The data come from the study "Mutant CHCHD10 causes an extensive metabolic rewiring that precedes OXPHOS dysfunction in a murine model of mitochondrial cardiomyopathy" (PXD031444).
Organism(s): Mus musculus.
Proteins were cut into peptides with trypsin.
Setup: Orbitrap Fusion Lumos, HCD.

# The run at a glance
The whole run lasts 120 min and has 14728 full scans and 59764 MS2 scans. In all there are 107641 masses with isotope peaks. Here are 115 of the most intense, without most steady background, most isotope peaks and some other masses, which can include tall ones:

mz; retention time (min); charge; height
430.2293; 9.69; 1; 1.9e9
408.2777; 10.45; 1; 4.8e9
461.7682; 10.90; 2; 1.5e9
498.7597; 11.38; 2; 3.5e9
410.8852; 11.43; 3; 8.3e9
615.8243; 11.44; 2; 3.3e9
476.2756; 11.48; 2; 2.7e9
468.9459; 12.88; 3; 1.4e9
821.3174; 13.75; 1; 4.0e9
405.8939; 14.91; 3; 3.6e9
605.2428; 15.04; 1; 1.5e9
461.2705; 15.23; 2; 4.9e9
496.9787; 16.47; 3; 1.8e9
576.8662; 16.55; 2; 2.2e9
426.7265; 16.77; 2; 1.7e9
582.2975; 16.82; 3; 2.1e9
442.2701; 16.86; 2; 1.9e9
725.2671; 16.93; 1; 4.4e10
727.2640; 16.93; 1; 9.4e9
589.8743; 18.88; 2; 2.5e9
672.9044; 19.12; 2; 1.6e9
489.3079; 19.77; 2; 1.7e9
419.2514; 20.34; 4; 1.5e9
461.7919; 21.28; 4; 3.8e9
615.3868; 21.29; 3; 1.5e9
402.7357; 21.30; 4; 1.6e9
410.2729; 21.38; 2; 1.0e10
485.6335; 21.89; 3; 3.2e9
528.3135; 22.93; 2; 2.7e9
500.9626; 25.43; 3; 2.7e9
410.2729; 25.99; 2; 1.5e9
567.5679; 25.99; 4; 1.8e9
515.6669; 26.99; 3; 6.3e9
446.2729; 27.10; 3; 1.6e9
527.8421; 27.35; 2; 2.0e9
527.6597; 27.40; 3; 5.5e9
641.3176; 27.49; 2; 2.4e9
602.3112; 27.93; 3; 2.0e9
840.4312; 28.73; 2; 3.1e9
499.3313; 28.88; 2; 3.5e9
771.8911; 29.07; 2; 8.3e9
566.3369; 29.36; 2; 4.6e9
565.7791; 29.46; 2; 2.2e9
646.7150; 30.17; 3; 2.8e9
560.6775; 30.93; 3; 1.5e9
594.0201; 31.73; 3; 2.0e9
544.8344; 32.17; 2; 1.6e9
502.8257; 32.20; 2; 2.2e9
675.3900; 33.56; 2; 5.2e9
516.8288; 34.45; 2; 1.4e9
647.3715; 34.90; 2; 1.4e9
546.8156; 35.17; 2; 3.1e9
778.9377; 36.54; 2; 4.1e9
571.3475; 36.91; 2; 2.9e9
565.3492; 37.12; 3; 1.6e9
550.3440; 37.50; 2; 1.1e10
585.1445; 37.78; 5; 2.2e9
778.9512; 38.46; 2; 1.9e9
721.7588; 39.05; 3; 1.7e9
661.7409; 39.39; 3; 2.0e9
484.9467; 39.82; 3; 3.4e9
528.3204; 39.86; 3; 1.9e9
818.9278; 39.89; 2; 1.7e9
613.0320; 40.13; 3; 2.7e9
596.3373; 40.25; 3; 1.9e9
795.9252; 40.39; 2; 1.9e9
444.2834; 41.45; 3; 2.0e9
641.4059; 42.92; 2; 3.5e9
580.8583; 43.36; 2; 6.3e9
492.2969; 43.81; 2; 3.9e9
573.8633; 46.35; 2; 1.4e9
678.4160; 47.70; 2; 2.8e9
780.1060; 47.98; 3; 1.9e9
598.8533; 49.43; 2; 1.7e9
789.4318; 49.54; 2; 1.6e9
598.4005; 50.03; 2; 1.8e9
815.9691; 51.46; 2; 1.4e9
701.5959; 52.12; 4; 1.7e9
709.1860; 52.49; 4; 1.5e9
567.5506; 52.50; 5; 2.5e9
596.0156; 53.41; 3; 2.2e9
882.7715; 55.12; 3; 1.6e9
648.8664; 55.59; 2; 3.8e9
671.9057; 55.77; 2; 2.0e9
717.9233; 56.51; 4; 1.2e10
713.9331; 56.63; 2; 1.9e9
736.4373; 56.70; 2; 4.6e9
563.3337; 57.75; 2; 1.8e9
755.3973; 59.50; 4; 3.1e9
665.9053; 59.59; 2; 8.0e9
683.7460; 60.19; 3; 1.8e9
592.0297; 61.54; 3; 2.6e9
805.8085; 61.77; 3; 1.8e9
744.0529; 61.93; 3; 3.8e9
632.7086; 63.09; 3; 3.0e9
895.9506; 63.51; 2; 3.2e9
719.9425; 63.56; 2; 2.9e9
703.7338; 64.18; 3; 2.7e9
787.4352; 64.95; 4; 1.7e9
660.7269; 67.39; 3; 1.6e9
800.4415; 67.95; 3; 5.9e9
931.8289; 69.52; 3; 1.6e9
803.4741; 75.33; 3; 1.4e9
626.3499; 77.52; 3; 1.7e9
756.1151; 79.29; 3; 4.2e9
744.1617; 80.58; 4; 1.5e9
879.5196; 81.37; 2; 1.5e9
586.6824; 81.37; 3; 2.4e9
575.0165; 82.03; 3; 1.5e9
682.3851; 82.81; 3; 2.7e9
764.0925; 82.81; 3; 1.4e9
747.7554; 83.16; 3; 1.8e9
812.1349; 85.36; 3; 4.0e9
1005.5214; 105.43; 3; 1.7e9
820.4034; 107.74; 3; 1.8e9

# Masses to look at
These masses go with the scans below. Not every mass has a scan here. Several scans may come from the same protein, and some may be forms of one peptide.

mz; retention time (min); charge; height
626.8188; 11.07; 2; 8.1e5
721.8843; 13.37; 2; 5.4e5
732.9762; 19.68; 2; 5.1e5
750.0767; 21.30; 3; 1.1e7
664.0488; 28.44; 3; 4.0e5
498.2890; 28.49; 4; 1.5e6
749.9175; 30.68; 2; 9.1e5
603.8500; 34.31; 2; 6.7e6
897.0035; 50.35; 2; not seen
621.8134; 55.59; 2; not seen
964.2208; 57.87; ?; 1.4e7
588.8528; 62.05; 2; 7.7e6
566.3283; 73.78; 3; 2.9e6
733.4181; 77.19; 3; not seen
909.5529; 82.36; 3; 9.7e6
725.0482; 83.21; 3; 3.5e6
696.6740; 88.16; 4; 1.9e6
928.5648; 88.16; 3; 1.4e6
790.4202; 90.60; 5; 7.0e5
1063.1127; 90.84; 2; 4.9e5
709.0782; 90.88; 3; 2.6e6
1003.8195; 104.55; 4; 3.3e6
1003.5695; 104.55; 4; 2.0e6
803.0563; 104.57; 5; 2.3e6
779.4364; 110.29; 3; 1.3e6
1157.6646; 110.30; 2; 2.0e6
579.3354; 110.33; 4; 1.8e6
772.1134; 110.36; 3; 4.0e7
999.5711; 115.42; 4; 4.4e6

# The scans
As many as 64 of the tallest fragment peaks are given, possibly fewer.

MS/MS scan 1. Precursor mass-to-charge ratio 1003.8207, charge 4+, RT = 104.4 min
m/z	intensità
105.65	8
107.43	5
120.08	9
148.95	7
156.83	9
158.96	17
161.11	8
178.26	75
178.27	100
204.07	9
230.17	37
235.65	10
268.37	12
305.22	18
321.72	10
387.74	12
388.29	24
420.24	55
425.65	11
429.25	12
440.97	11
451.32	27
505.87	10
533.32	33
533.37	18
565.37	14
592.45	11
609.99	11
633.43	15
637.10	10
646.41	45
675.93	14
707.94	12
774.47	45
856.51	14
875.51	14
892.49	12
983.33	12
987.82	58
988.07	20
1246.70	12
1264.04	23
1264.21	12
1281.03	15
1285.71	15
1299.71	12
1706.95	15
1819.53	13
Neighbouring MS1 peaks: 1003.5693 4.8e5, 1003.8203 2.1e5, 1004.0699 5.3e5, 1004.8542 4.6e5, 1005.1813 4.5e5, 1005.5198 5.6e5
Proposed sequence: [TMTpro]-DLLQTELSGFLDVQK[TMTpro]DADAVDK[TMTpro]VM[Oxidation]K[TMTpro] as its M+1 isotope (confidence 0.90)
Source protein: Protein S100-A1 (S100a1, P56565)
Explained peaks: b1+ 420.24; b3+ 646.41; b4+ 774.47; b2+ 533.32; y1+ 451.32; whole tag 305.22; y4-CH4SO++ 533.37; y3-CH4SO+ 633.43; b5+ 875.51; y4++ 565.37; y7-CH4SO++ 675.93; y7++ 707.94; imm F 120.08

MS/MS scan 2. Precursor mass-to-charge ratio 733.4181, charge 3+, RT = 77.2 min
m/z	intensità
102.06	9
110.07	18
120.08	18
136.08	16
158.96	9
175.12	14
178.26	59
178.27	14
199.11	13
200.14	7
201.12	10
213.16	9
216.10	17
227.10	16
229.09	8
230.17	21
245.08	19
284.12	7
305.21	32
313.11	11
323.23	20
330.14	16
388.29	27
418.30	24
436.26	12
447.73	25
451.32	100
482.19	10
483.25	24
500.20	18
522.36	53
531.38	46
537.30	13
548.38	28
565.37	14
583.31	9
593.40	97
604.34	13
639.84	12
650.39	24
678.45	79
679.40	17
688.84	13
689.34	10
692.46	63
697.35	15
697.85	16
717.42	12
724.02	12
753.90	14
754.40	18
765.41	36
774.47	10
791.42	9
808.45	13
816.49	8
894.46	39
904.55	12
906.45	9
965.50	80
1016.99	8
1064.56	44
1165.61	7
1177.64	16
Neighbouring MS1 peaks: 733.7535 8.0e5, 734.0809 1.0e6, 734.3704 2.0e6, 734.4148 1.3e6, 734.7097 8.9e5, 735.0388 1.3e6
Proposed sequence: [TMTpro]-MTIDEAVTNNLVAAK[TMTpro] (confidence 0.99)
Source protein: Microtubule-actin cross-linking factor 1, isoforms 1/2/3/4 (Macf1, Q9QXZ0)
Explained peaks: y1+ 451.32; y3+ 593.40; b6+ 965.50; y4+ 692.46; y2+ 522.36; b7+ 1064.56; b5+ 894.46; b4+ 765.41; whole tag 305.21; b3+ 650.39; internal TNN 330.14; b2+ 537.30; b1+ 436.26; y11++ 717.42; imm E 102.06; b8+ 1165.61

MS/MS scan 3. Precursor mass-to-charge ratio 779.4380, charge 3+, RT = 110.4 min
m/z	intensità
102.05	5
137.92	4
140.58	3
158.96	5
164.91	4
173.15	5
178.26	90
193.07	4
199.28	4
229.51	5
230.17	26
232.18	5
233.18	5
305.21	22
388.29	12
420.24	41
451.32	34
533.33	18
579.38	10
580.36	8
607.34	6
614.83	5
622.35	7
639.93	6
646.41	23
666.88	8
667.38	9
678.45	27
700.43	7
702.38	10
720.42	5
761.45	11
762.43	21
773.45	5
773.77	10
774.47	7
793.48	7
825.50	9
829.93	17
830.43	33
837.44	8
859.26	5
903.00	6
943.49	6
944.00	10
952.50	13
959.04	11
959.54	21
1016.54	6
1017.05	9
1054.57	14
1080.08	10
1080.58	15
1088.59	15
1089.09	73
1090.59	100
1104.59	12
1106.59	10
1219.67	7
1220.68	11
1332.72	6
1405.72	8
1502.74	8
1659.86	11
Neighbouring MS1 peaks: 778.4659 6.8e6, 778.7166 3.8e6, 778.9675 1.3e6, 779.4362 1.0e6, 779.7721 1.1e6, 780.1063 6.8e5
Proposed sequence: [TMTpro]-DLLQTELSGFLDVQK[TMTpro], carrying a sodium ion in place of a proton (+21.982 Da) at an undetermined site (confidence 0.90)
Source protein: Protein S100-A1 (S100a1, P56565)
Explained peaks: b1+ 420.24; y1+ 451.32; y3+ 678.45; b3+ 646.41; whole tag 305.21; y14++ isotope 959.54; b2+ 533.33; y14++ 959.04; y2+ 579.38; precursor-NH3+++ 773.77; y9++ isotope 667.38; y9++ 666.88; y12-NH3++ 837.44; b4+ 774.47; y8+ 1219.67; imm E 102.05

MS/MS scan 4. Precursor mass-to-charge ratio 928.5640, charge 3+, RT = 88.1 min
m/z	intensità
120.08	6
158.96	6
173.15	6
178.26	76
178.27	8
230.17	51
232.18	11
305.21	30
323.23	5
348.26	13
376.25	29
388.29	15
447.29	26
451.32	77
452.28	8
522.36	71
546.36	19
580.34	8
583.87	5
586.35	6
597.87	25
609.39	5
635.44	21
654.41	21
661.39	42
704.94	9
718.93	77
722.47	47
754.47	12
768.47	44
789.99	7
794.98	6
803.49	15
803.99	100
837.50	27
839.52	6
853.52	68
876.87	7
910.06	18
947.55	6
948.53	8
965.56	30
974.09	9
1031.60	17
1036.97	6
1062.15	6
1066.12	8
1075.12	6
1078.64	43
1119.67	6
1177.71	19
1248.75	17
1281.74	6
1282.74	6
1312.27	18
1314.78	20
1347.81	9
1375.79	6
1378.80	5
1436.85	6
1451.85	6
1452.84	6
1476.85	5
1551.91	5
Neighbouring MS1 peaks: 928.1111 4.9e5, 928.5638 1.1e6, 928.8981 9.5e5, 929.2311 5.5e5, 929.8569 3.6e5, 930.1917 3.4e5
Proposed sequence: [TMTpro]-AAVDTK[TMTpro]LEVAVLQDSIAK[TMTpro] (confidence 0.99)
Source protein: Proline dehydrogenase 1, mitochondrial (Prodh, Q9WU79)
Explained peaks: b10++ 803.99; y1+ 451.32; b8++ 718.93; y2+ 522.36; b11++ 853.52; y4+ 722.47; b9++ 768.47; y7+ 1078.64; b4+ 661.39; whole tag 305.21; y6+ 965.56; b1+ 376.25; y5+ 837.50; b2+ 447.29; b6++ 597.87; b7++ 654.41; y3+ 635.44; y8+ 1177.71; b3+ 546.36; b12++ 910.06; b14++ 1031.60; y9+ 1248.75; a1+ 348.26; b13++ 974.09; y10+ 1347.81; y6-NH3+ 948.53; b15-H2O++ 1066.12; y14++ 1062.15; b15++ 1075.12; b8+ 1436.85; y6-H2O+ 947.55; b10-H2O++ 794.98; y11+ 1476.85

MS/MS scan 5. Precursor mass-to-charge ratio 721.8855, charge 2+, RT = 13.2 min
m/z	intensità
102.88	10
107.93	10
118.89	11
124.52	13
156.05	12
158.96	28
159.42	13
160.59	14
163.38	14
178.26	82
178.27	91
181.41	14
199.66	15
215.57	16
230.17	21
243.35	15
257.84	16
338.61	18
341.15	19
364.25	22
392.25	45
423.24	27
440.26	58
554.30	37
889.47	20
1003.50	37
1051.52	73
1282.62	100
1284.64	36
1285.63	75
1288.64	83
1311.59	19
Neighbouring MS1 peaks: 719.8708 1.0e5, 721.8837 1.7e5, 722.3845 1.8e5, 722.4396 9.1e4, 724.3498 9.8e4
Proposed sequence: [TMTpro]-SPSSPENPPAR (confidence 0.90)
Source protein: Ankyrin repeat and SOCS box protein 2 (Asb2, Q8K0L0)
Explained peaks: y10+ 1051.52; y4+ 440.26; b1+ 392.25; y5+ 554.30; b7+ 1003.50; y4-NH3+ 423.24; a1+ 364.25; internal PEN 341.15

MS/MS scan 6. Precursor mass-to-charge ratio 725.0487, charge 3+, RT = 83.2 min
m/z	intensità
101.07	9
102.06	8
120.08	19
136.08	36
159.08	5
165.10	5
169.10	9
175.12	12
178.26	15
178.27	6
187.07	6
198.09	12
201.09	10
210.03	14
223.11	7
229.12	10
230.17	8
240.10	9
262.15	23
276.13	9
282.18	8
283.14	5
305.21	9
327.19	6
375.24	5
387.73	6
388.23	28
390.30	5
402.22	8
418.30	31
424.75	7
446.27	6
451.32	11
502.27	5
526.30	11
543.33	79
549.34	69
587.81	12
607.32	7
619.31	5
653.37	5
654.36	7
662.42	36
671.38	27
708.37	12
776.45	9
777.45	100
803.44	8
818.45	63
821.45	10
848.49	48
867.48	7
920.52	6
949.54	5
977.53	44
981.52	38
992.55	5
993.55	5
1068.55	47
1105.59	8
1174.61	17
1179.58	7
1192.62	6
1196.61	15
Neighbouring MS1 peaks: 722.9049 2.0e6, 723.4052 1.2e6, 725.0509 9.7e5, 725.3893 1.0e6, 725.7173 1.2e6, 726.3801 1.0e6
Proposed sequence: [TMTpro]-LMIDAEQSYFQPAISR (confidence 0.99)
Source protein: Proline dehydrogenase 1, mitochondrial (Prodh, Q9WU79)
Explained peaks: b4+ 777.45; y5+ 543.33; b2+ 549.34; y7+ 818.45; b5+ 848.49; y9+ 1068.55; b6+ 977.53; y8+ 981.52; b3+ 662.42; imm Y 136.08; b1+ 418.30; y6+ 671.38; y2+ 262.15; imm F 120.08; b8-H2O+ 1174.61; y10+ 1196.61; y1+ 175.12; y5-NH3+ 526.30; internal ID 229.12; internal AE 201.09; internal PA 169.10; whole tag 305.21; imm Q 101.07; internal FQ 276.13; imm E 102.06; b7+ 1105.59; internal PAI 282.18; y10-NH3+ 1179.58; y6-NH3+ 654.36; y6-H2O++ 327.19; y4+ 446.27; internal DA 187.07; b8+ 1192.62; y6-H2O+ 653.37; a6+ 949.54; y3+ 375.24; a1+ 390.30; internal DA-CO 159.08

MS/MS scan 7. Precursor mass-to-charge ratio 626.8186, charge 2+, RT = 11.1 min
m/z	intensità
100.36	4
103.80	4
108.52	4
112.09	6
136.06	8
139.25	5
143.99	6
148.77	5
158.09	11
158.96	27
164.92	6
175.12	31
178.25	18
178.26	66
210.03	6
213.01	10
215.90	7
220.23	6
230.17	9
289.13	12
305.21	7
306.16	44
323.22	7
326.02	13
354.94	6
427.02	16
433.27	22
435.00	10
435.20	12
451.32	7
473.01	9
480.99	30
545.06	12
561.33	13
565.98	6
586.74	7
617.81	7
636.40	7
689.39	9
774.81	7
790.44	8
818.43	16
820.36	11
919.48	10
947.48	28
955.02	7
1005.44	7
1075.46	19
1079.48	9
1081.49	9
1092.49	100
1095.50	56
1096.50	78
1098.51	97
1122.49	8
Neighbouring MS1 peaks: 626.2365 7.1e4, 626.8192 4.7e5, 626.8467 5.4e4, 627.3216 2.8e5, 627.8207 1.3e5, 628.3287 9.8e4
Proposed sequence: [TMTpro]-QQQEEMR (confidence 0.99)
Source protein: Microtubule-actin cross-linking factor 1, isoforms 1/2/3/4 (Macf1, Q9QXZ0) (or a close relative)
Explained peaks: y2+ 306.16; y1+ 175.12; b5+ 947.48; b1+ 433.27; b4+ 818.43; b2+ 561.33; y3+ 435.20; y2-NH3+ 289.13; y1-NH3+ 158.09; y6+ 820.36; a5+ 919.48; b3+ 689.39; a4+ 790.44; whole tag 305.21; precursor-H2O++ 617.81; imm R-NH3 112.09

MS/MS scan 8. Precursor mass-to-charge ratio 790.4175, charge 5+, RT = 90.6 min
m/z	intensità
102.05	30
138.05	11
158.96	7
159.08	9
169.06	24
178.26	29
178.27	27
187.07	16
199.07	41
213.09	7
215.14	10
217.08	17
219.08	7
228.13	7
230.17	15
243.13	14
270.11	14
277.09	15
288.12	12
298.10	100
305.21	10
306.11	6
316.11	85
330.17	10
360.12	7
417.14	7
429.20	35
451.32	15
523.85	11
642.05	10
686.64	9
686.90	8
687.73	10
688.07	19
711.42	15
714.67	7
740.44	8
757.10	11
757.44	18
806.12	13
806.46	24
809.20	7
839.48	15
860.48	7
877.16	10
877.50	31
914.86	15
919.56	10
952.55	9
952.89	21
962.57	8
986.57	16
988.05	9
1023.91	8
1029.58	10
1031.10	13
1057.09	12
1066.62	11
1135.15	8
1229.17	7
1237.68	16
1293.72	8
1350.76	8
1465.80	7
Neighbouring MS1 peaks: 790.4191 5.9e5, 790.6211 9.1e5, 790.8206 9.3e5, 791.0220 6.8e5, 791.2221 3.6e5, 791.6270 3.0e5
Proposed sequence: [Acetyl]-GSELESAM[Oxidation]ETLINVFHAHSGK[TMTpro]EGDK[TMTpro]YK[TMTpro] (confidence 0.99)
Source protein: a variant or close relative of Protein S100-A1 (S100a1, P56565)
Explained peaks: b3-H2O+ 298.10; b3+ 316.11; internal SE-H2O 199.07; b4+ 429.20; y15+++ isotope 877.50; imm E 102.05; y13+++ isotope 806.46; b2-H2O+ 169.06; y17+++ isotope 952.89; y10+++ isotope 688.07; y12+++ isotope 757.44; internal SE 217.08; b2+ 187.07; internal M[Oxidation]E 277.09; y1+ 451.32; y11+++ 711.42; y16+++ 914.86; internal EL 243.13; y10++ 1031.10; y13+++ 806.12; a3+ 288.12; y3++ 523.85; y11++ 1066.62; y12+++ 757.10; y15+++ 877.16; y10+++ 687.73; whole tag 305.21; internal SEL 330.17; internal TL 215.14; y9+++ 642.05; y17+++ 952.55; a2+ 159.08; y12++ 1135.15; y9++ 962.57; internal AM[Oxidation] 219.08; internal IN 228.13; internal SAM[Oxidation] 306.11

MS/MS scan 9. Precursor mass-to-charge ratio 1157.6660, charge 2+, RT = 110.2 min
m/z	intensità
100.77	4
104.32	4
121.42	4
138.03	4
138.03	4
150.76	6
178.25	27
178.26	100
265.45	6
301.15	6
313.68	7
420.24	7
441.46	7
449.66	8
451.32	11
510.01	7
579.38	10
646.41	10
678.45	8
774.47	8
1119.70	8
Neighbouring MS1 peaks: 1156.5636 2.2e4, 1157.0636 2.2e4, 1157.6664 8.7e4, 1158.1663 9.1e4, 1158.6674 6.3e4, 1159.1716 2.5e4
Relative to scan 3, the neutral mass is about 21.97 Da lighter. The peaks in common include scan 3's b1+, b3+, b4+, y1+, y2+ and y3+.
Proposed sequence: [TMTpro]-DLLQTELSGFLDVQK[TMTpro] (confidence 0.90)
Source protein: Protein S100-A1 (S100a1, P56565)
Explained peaks: y1+ 451.32; b3+ 646.41; y2+ 579.38; b4+ 774.47; y3+ 678.45; b1+ 420.24

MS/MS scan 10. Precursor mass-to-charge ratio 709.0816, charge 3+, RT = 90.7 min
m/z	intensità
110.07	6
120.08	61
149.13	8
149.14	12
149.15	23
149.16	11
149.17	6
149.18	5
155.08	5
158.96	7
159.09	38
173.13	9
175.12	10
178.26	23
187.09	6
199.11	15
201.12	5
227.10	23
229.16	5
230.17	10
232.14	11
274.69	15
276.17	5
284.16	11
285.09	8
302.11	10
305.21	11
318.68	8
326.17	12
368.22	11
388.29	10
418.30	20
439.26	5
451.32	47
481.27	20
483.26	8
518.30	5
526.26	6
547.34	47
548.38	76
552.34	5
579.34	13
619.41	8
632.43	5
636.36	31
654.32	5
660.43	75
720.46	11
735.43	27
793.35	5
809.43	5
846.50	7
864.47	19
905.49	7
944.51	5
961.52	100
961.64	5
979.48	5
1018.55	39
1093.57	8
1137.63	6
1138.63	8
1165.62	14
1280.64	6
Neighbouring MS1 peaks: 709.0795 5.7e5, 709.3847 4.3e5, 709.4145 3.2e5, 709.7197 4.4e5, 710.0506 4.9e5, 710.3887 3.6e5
Proposed sequence: GNPSGIQPDLLISLTAPK[TMTpro] (confidence 0.85) / another sequence or form (confidence 0.15)
Source protein: NAD(P)H-hydrate epimerase (Naxe, Q8K4Z3)
Explained peaks: y2+ 548.38; y1+ 451.32; y2++ 274.69; y4+ 720.46; whole tag 305.21; y3+ 619.41; b6+ 526.26; b7+ 654.32; b10+ 979.48

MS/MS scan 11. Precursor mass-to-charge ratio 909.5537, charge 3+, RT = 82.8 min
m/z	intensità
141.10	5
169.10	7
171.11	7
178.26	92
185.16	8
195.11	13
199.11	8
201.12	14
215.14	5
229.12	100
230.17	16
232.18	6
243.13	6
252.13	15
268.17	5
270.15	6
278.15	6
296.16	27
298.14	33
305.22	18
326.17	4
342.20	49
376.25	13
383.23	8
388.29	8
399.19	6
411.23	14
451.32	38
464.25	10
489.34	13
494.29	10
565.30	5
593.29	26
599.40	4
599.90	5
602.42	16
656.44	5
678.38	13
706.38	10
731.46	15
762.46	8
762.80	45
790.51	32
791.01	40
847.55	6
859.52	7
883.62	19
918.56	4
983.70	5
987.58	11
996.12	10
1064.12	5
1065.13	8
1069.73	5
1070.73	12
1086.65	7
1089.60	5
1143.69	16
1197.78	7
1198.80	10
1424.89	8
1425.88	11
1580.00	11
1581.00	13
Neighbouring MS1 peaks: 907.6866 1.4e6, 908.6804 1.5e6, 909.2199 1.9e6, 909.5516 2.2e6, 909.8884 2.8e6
Proposed sequence: [TMTpro]-AILEQQVLAEELTTK[TMTpro]K[TMTpro] (confidence 0.99)
Source protein: Microtubule-actin cross-linking factor 1, isoforms 1/2/3/4 (Macf1, Q9QXZ0)
Explained peaks: y1+ 451.32; y2+ 883.62; whole tag 305.22; b3+ 602.42; b4+ 731.46; b1+ 376.25; b2+ 489.34; b6+ 987.58; y5+ 1198.80; b5+ 859.52; b7+ 1086.65

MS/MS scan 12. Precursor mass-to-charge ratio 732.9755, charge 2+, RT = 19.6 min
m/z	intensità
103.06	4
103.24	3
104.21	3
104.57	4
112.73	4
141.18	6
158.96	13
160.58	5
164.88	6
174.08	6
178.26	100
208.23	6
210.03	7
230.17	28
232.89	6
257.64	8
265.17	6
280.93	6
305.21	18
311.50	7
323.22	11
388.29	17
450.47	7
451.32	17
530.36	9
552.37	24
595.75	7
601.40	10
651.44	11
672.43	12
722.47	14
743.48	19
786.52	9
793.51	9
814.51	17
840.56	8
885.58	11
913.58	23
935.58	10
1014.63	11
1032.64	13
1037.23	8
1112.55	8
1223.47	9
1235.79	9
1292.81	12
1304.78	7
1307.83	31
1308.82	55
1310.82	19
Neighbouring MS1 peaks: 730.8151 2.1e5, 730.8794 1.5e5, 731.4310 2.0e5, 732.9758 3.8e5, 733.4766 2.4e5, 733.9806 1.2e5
Proposed sequence: K[TMTpro]PAAAAVTK[TMTpro] (confidence 0.90) / [TMTpro]-KPAAAAVTK[TMTpro] (confidence 0.10)
Source protein: Histone H1.2 (H1-2, P15864)
Explained peaks for the first candidate: y2+ 552.37; b7+ 913.58; b5+ 743.48; whole tag 305.21; y1+ 451.32; b6+ 814.51; y4+ 722.47; y8+ 1032.64; b4+ 672.43; b8+ 1014.63; a7+ 885.58; y3+ 651.44; y7+ 935.58; b3+ 601.40; b2+ 530.36; a6+ 786.52; y5+ 793.51

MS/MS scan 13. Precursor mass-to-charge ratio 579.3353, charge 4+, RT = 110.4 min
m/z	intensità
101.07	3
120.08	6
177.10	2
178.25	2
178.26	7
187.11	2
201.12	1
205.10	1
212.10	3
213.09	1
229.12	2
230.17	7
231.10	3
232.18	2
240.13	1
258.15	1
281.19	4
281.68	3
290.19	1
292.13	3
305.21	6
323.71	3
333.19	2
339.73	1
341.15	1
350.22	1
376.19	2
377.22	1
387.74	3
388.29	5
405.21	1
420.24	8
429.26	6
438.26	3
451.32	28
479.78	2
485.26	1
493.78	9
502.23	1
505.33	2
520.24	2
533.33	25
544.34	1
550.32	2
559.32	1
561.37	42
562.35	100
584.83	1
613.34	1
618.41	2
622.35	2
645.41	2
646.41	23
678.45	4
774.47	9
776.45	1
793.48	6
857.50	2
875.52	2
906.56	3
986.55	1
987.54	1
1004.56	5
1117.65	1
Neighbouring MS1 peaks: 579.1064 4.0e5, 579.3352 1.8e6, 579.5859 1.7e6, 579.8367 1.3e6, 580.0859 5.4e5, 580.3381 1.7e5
Same neutral mass as scan 9, in a different charge state and at about the same time. Recurring here: that scan's b1+, b3+, b4+, y1+ and y3+.
Proposed sequence: [TMTpro]-DLLQTELSGFLDVQK[TMTpro] (confidence 0.99)
Source protein: Protein S100-A1 (S100a1, P56565)
Explained peaks: y2-NH3+ 562.35; y2-H2O+ 561.37; y1+ 451.32; b2+ 533.33; b3+ 646.41; b4+ 774.47; b1+ 420.24; whole tag 305.21; y4+ 793.48; imm F 120.08; b6+ 1004.56; y3+ 678.45; internal SGF 292.13; internal TE 231.10; imm Q 101.07; y5+ 906.56; y2-NH3++ 281.68; internal LD 229.12; b5-H2O+ 857.50; b5+ 875.52; a3+ 618.41; internal FLD 376.19; internal GF-CO 177.10; a2+ 505.33; y2++ 290.19; internal TE-H2O 213.09; internal GF 205.10; b6-NH3+ 987.54; internal LSGF 405.21; y3++ 339.73; y4-NH3+ 776.45; internal LS 201.12; internal LSG 258.15; b7+ 1117.65; internal LSG-H2O 240.13; b6-H2O+ 986.55

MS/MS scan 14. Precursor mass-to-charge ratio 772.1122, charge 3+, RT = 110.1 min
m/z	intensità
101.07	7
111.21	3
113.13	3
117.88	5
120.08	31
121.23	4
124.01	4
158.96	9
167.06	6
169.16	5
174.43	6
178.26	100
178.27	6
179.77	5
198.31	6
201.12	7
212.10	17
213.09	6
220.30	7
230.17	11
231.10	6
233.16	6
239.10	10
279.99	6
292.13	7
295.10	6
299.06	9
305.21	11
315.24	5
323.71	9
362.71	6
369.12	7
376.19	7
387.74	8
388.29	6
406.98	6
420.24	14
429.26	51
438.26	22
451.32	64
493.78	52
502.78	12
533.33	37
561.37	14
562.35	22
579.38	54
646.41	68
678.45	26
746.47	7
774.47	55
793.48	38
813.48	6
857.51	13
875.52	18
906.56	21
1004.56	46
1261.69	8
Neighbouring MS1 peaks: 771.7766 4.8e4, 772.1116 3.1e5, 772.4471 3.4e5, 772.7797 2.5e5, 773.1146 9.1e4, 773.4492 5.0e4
The same neutral mass as scan 9, in a different charge state and at about the same time. Shared peaks include that scan's b1+, b3+, b4+, y1+, y2+ and y3+.
Proposed sequence: [TMTpro]-DLLQTELSGFLDVQK[TMTpro] (confidence 0.99)
Source protein: Protein S100-A1 (S100a1, P56565)
Explained peaks: b3+ 646.41; y1+ 451.32; b4+ 774.47; y2+ 579.38; b6+ 1004.56; y4+ 793.48; b2+ 533.33; imm F 120.08; y3+ 678.45; y2-NH3+ 562.35; y5+ 906.56; b5+ 875.52; b1+ 420.24; y2-H2O+ 561.37; b5-H2O+ 857.51; whole tag 305.21; b9+ 1261.69; internal LS 201.12; imm Q 101.07; a4+ 746.47; internal SGF 292.13; internal FLD 376.19; internal TE-H2O 213.09; internal TE 231.10

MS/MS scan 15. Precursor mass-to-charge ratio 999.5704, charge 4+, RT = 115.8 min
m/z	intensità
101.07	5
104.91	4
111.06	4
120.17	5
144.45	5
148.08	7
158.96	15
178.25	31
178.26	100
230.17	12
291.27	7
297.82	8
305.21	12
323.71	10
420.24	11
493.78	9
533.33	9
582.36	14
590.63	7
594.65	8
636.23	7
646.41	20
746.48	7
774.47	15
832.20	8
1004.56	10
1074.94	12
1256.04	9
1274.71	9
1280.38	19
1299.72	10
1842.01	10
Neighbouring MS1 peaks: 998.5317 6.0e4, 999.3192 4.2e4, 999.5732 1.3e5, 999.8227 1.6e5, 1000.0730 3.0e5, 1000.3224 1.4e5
Against scan 9, this peptide measures about 1680.94 Da heavier. Shared peaks include that scan's b1+, b3+ and b4+.
Proposed sequence: [TMTpro]-DLLQTELSGFLDVQK[TMTpro]DADAVDK[TMTpro]VMK[TMTpro] (confidence 0.90)
Source protein: Protein S100-A1 (S100a1, P56565)
Explained peaks: b3+ 646.41; b4+ 774.47; y2+ 582.36; whole tag 305.21; b1+ 420.24; b6+ 1004.56; b2+ 533.33; imm Q 101.07

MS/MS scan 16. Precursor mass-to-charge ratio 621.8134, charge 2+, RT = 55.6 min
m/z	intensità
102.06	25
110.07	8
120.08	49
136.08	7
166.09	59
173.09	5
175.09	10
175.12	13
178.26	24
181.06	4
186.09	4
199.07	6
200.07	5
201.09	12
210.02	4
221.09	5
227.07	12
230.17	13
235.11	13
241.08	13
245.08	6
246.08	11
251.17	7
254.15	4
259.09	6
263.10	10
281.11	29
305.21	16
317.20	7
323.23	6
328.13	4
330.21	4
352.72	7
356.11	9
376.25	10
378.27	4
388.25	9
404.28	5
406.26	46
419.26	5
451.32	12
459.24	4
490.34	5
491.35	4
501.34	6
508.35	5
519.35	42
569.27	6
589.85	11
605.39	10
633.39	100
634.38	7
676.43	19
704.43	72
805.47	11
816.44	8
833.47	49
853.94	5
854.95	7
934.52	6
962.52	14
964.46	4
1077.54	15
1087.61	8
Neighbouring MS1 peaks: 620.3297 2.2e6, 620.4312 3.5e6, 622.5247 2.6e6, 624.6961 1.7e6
Proposed sequence: [TMTpro]-TLNAEEDF (confidence 0.99)
Source protein: Threonine--tRNA ligase 2, cytoplasmic (Tars3, Q8BLY2)
Explained peaks: b3+ 633.39; b4+ 704.43; y1+ 166.09; imm F 120.08; b5+ 833.47; b1+ 406.26; b2+ 519.35; y2+ 281.11; imm E 102.06; a4+ 676.43; whole tag 305.21; b7+ 1077.54; b6+ 962.52; internal EE-H2O 241.08; internal ED-H2O 227.07; internal AE 201.09; a5+ 805.47; y2-H2O+ 263.10; a3+ 605.39; b5-NH3+ 816.44; a6+ 934.52; internal ED 245.08; b2-H2O+ 501.34; internal EE 259.09; internal AE-CO 173.09; a2+ 491.35; internal NA 186.09; a1+ 378.27

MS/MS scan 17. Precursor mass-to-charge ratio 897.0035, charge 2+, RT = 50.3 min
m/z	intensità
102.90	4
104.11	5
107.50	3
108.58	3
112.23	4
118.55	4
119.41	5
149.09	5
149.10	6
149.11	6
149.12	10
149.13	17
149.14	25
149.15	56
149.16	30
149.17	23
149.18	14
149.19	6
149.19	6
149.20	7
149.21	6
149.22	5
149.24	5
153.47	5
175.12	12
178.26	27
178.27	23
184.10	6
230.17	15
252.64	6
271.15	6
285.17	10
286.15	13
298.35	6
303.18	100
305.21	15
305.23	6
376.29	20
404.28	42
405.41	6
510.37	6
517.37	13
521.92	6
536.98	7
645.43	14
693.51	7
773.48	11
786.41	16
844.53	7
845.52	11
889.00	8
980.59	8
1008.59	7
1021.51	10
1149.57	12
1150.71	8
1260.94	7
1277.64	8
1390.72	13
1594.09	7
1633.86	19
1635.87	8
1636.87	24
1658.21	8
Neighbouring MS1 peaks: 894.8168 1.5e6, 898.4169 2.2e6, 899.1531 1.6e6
Proposed sequence: [TMTpro]-VLQQAYPGTIDQR (confidence 0.99)
Source protein: Ankyrin repeat and SOCS box protein 2 (Asb2, Q8K0L0)
Explained peaks: y2+ 303.18; b1+ 404.28; a1+ 376.29; y7+ 786.41; whole tag 305.21; b3+ 645.43; y2-NH3+ 286.15; b2+ 517.37; y1+ 175.12; b4+ 773.48; y2-H2O+ 285.17; b5+ 844.53

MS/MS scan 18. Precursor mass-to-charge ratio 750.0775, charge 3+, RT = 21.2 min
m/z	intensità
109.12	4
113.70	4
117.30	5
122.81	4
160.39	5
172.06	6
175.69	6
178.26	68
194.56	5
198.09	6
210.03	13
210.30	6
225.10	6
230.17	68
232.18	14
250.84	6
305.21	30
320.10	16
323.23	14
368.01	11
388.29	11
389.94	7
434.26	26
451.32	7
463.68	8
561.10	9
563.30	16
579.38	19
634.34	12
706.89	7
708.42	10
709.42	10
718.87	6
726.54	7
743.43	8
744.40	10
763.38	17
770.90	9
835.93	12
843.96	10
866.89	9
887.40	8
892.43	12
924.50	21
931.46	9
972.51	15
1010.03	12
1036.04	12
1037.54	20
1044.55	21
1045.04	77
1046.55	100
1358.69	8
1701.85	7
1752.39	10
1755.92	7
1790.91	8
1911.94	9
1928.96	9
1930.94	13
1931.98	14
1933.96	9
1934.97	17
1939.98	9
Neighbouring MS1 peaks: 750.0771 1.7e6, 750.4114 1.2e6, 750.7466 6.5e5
Proposed sequence: [TMTpro]-EEAEEK[TMTpro]SEEK[TMTpro]Q (confidence 0.99)
Source protein: Ran-specific GTPase-activating protein (Ranbp1, P34022)
Explained peaks: whole tag 305.21; b1+ 434.26; y5+ 924.50; y2+ 579.38; b4+ 763.38; b2+ 563.30; b5+ 892.43; b3+ 634.34; precursor-NH3+++ 744.40; y3+ 708.42; b8++ 770.90; y7++ 743.43

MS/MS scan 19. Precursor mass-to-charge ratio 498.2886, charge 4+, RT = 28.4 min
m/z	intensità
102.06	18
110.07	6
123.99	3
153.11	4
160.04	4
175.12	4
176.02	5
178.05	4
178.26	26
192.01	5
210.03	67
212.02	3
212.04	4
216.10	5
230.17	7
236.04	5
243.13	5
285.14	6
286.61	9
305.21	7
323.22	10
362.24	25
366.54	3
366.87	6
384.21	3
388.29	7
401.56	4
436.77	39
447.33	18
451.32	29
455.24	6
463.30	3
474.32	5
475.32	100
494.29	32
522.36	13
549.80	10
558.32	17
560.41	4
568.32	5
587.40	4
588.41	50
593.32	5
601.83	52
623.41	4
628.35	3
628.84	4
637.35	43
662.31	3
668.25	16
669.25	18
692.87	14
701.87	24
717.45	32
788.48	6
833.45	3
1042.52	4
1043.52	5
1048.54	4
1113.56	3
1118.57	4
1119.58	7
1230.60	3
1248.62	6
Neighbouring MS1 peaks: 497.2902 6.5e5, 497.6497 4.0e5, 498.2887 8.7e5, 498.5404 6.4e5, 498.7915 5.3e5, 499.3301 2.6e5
Proposed sequence: [TMTpro]-GLLEASQDGAHRK[TMTpro] (confidence 0.99)
Source protein: Protein-cysteine N-palmitoyltransferase HHAT-like protein (Hhatl, Q9D1G3)
Explained peaks: b2+ 475.32; y8++ 601.83; b3+ 588.41; y9++ 637.35; y5++ 436.77; b4+ 717.45; y6++ 494.29; y1+ 451.32; b1+ 362.24; y10++ 701.87; a2+ 447.33; imm E 102.06; y7++ 558.32; y10-H2O++ 692.87; y7-NH3++ 549.80; whole tag 305.21; imm H 110.07; b5+ 788.48; y8-NH3++ 593.32; internal LE 243.13; internal SQ 216.10; a3+ 560.41; y9-NH3++ 628.84; y8+++ 401.56; y9-H2O++ 628.35

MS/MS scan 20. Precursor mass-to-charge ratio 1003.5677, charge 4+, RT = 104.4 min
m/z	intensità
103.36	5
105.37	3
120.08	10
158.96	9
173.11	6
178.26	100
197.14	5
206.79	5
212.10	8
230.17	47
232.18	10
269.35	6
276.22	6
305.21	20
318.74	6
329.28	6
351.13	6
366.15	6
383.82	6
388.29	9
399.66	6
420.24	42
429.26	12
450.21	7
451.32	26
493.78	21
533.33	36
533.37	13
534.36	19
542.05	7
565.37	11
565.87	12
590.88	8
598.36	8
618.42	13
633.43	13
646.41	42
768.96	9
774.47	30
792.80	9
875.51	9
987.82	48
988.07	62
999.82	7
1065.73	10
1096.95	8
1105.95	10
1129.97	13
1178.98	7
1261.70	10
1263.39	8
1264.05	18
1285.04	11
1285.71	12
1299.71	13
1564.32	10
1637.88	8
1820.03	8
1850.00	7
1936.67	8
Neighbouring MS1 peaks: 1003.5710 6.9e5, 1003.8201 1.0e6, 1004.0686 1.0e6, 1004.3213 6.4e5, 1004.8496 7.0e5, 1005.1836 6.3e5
Against scan 15, this peptide measures about 15.99 Da heavier. Recurring here: that scan's b1+, b2+, b3+ and b4+. Shifted by that mass: scan 15's y2+ to 598.36.
Proposed sequence: [TMTpro]-DLLQTELSGFLDVQK[TMTpro]DADAVDK[TMTpro]VM[Oxidation]K[TMTpro] (confidence 0.90)
Source protein: Protein S100-A1 (S100a1, P56565)
Explained peaks: b1+ 420.24; b3+ 646.41; b2+ 533.33; b4+ 774.47; y1+ 451.32; whole tag 305.21; y2-CH4SO+ 534.36; a3+ 618.42; y3-CH4SO+ 633.43; y4-CH4SO++ 533.37; y4++ isotope 565.87; y4++ 565.37; y4-CH4SO+ 1065.73; b9+ 1261.70; imm F 120.08; b5+ 875.51; y2+ 598.36

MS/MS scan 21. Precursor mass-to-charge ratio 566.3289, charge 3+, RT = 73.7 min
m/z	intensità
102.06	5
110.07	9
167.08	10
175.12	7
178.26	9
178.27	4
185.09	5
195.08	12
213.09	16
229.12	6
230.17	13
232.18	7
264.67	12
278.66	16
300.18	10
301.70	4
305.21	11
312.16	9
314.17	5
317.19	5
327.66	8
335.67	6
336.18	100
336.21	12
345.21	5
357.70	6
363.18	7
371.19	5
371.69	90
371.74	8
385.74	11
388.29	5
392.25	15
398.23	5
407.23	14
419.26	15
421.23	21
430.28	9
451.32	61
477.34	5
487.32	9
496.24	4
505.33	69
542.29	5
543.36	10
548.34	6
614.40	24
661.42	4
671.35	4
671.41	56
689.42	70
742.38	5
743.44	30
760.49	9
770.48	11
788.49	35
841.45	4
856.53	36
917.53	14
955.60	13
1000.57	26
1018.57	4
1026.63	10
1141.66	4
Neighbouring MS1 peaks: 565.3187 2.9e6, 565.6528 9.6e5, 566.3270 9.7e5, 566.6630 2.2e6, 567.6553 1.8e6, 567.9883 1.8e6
Proposed sequence: [TMTpro]-NHDAVLEALLAAR (confidence 0.99)
Source protein: Ankyrin repeat and SOCS box protein 2 (Asb2, Q8K0L0)
Explained peaks: b3++ 336.18; b4++ 371.69; y8+ 856.53; y7+ 743.44; y6+ 614.40; b5++ 421.23; b2++ 278.66; b1+ 419.26; y9+ 955.60; whole tag 305.21; y5+ 543.36; y10+ 1026.63; y4+ 430.28; imm H 110.07; b3-NH3++ 327.66; y1+ 175.12; b4-NH3++ 363.18; b4+ 742.38; imm E 102.06; y3+ 317.19; internal LEA 314.17; b7++ 542.29; b5+ 841.45; b3+ 671.35; y11+ 1141.66

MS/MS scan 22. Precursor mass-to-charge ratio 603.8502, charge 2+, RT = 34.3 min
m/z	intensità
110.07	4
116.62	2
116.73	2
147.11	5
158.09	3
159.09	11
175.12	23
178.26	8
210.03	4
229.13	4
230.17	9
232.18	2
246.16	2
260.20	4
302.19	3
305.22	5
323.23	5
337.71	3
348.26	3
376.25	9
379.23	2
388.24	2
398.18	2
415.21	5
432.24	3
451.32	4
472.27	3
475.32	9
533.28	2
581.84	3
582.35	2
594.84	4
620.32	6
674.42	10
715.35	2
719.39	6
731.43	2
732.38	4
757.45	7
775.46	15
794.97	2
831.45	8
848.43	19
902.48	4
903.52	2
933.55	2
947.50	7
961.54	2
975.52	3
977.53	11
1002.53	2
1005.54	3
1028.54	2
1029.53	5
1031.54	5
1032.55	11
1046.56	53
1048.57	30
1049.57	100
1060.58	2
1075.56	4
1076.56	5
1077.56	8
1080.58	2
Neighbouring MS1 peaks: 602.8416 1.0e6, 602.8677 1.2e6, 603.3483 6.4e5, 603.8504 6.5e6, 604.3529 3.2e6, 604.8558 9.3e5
Proposed sequence: [TMTpro]-AVQATWAR (confidence 0.99)
Source protein: Cytoglobin (Cygb, Q9CX80)
Explained peaks: y1+ 175.12; b5+ 775.46; imm W 159.09; b4+ 674.42; b1+ 376.25; b2+ 475.32; y7+ 831.45; b5-H2O+ 757.45; y3-NH3+ 415.21; whole tag 305.22; y2-NH3+ 229.13; y6+ 732.38; precursor-H2O++ 594.84; y1-NH3+ 158.09; a1+ 348.26; y3+ 432.24; y4+ 533.28; b6+ 961.54; a6+ 933.55; y2+ 246.16; y6-NH3+ 715.35

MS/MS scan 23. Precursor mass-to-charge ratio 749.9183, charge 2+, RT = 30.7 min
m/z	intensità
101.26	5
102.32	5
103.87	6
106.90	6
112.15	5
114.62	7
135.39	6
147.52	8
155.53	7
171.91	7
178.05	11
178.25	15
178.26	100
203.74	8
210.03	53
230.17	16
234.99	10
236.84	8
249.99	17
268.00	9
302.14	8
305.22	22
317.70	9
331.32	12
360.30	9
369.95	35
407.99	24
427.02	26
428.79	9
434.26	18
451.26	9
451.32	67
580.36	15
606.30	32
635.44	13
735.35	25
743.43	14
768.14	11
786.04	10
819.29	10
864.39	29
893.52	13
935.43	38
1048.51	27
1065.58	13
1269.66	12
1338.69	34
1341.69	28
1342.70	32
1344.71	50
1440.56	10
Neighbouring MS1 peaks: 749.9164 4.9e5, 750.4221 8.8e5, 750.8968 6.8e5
Proposed sequence: [TMTpro]-EGDEEALK[TMTpro] (confidence 0.99)
Source protein: Ankyrin repeat and SOCS box protein 2 (Asb2, Q8K0L0)
Explained peaks: y1+ 451.32; b6+ 935.43; b3+ 606.30; b5+ 864.39; b7+ 1048.51; b4+ 735.35; whole tag 305.22; b1+ 434.26; y3+ 635.44; y7+ 1065.58; y5+ 893.52

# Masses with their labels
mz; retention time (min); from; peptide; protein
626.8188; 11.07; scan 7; [TMTpro]-QQQEEMR; Macf1 (or a close relative)
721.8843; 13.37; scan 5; [TMTpro]-SPSSPENPPAR; Asb2
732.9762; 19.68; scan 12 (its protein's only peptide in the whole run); K[TMTpro]PAAAAVTK[TMTpro] (site uncertain); H1-2 (rests on one peptide)
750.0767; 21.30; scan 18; [TMTpro]-EEAEEK[TMTpro]SEEK[TMTpro]Q; Ranbp1
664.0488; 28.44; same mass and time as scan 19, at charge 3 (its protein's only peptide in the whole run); [TMTpro]-GLLEASQDGAHRK[TMTpro]; Hhatl (rests on one peptide)
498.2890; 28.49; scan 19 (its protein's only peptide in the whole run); [TMTpro]-GLLEASQDGAHRK[TMTpro]; Hhatl (rests on one peptide)
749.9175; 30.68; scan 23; [TMTpro]-EGDEEALK[TMTpro]; Asb2
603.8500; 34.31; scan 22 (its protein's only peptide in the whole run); [TMTpro]-AVQATWAR; Cygb (rests on one peptide)
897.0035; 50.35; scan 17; [TMTpro]-VLQQAYPGTIDQR; Asb2
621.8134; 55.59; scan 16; [TMTpro]-TLNAEEDF; Tars3
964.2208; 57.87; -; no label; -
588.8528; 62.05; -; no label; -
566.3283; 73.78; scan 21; [TMTpro]-NHDAVLEALLAAR; Asb2
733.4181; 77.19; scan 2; [TMTpro]-MTIDEAVTNNLVAAK[TMTpro]; Macf1
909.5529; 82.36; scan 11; [TMTpro]-AILEQQVLAEELTTK[TMTpro]K[TMTpro]; Macf1
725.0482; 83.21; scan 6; [TMTpro]-LMIDAEQSYFQPAISR; Prodh
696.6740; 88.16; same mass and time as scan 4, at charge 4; [TMTpro]-AAVDTK[TMTpro]LEVAVLQDSIAK[TMTpro]; Prodh
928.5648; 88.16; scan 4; [TMTpro]-AAVDTK[TMTpro]LEVAVLQDSIAK[TMTpro]; Prodh
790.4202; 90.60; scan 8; [Acetyl]-GSELESAM[Oxidation]ETLINVFHAHSGK[TMTpro]EGDK[TMTpro]YK[TMTpro]; a variant or close relative of S100a1
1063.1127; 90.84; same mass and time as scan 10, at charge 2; GNPSGIQPDLLISLTAPK[TMTpro]; Naxe
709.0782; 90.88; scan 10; GNPSGIQPDLLISLTAPK[TMTpro]; Naxe
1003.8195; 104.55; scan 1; [TMTpro]-DLLQTELSGFLDVQK[TMTpro]DADAVDK[TMTpro]VM[Oxidation]K[TMTpro] as its M+1 isotope; S100a1
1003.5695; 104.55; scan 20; [TMTpro]-DLLQTELSGFLDVQK[TMTpro]DADAVDK[TMTpro]VM[Oxidation]K[TMTpro]; S100a1
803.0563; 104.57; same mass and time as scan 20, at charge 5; [TMTpro]-DLLQTELSGFLDVQK[TMTpro]DADAVDK[TMTpro]VM[Oxidation]K[TMTpro]; S100a1
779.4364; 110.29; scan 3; [TMTpro]-DLLQTELSGFLDVQK[TMTpro] plus a sodium ion in place of a proton (+21.982 Da), site not determined; S100a1
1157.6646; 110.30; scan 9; [TMTpro]-DLLQTELSGFLDVQK[TMTpro]; S100a1
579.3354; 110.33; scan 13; [TMTpro]-DLLQTELSGFLDVQK[TMTpro]; S100a1
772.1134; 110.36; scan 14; [TMTpro]-DLLQTELSGFLDVQK[TMTpro]; S100a1
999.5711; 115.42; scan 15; [TMTpro]-DLLQTELSGFLDVQK[TMTpro]DADAVDK[TMTpro]VMK[TMTpro]; S100a1

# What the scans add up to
- Scans 1, 3, 8, 9, 13, 14, 15 and 20: 3 peptides of Protein S100-A1 (S100a1, P56565) or of its close relatives.
- Scans 2, 7 and 11: 3 peptides of Microtubule-actin cross-linking factor 1, isoforms 1/2/3/4 (Macf1, Q9QXZ0). These scans cover residues 1463-1478, 1827-1841 and 5777-5783 of its 7354 residues. 1 of the peptides could also come from a close relative.
- Scans 4 and 6: 2 peptides of Proline dehydrogenase 1, mitochondrial (Prodh, Q9WU79). These scans cover residues 270-287 and 376-391 of its 599 residues.
- Scans 5, 17, 21 and 23: 4 peptides of Ankyrin repeat and SOCS box protein 2 (Asb2, Q8K0L0). These scans cover residues 70-80, 115-122, 156-168 and 380-392 of its 634 residues.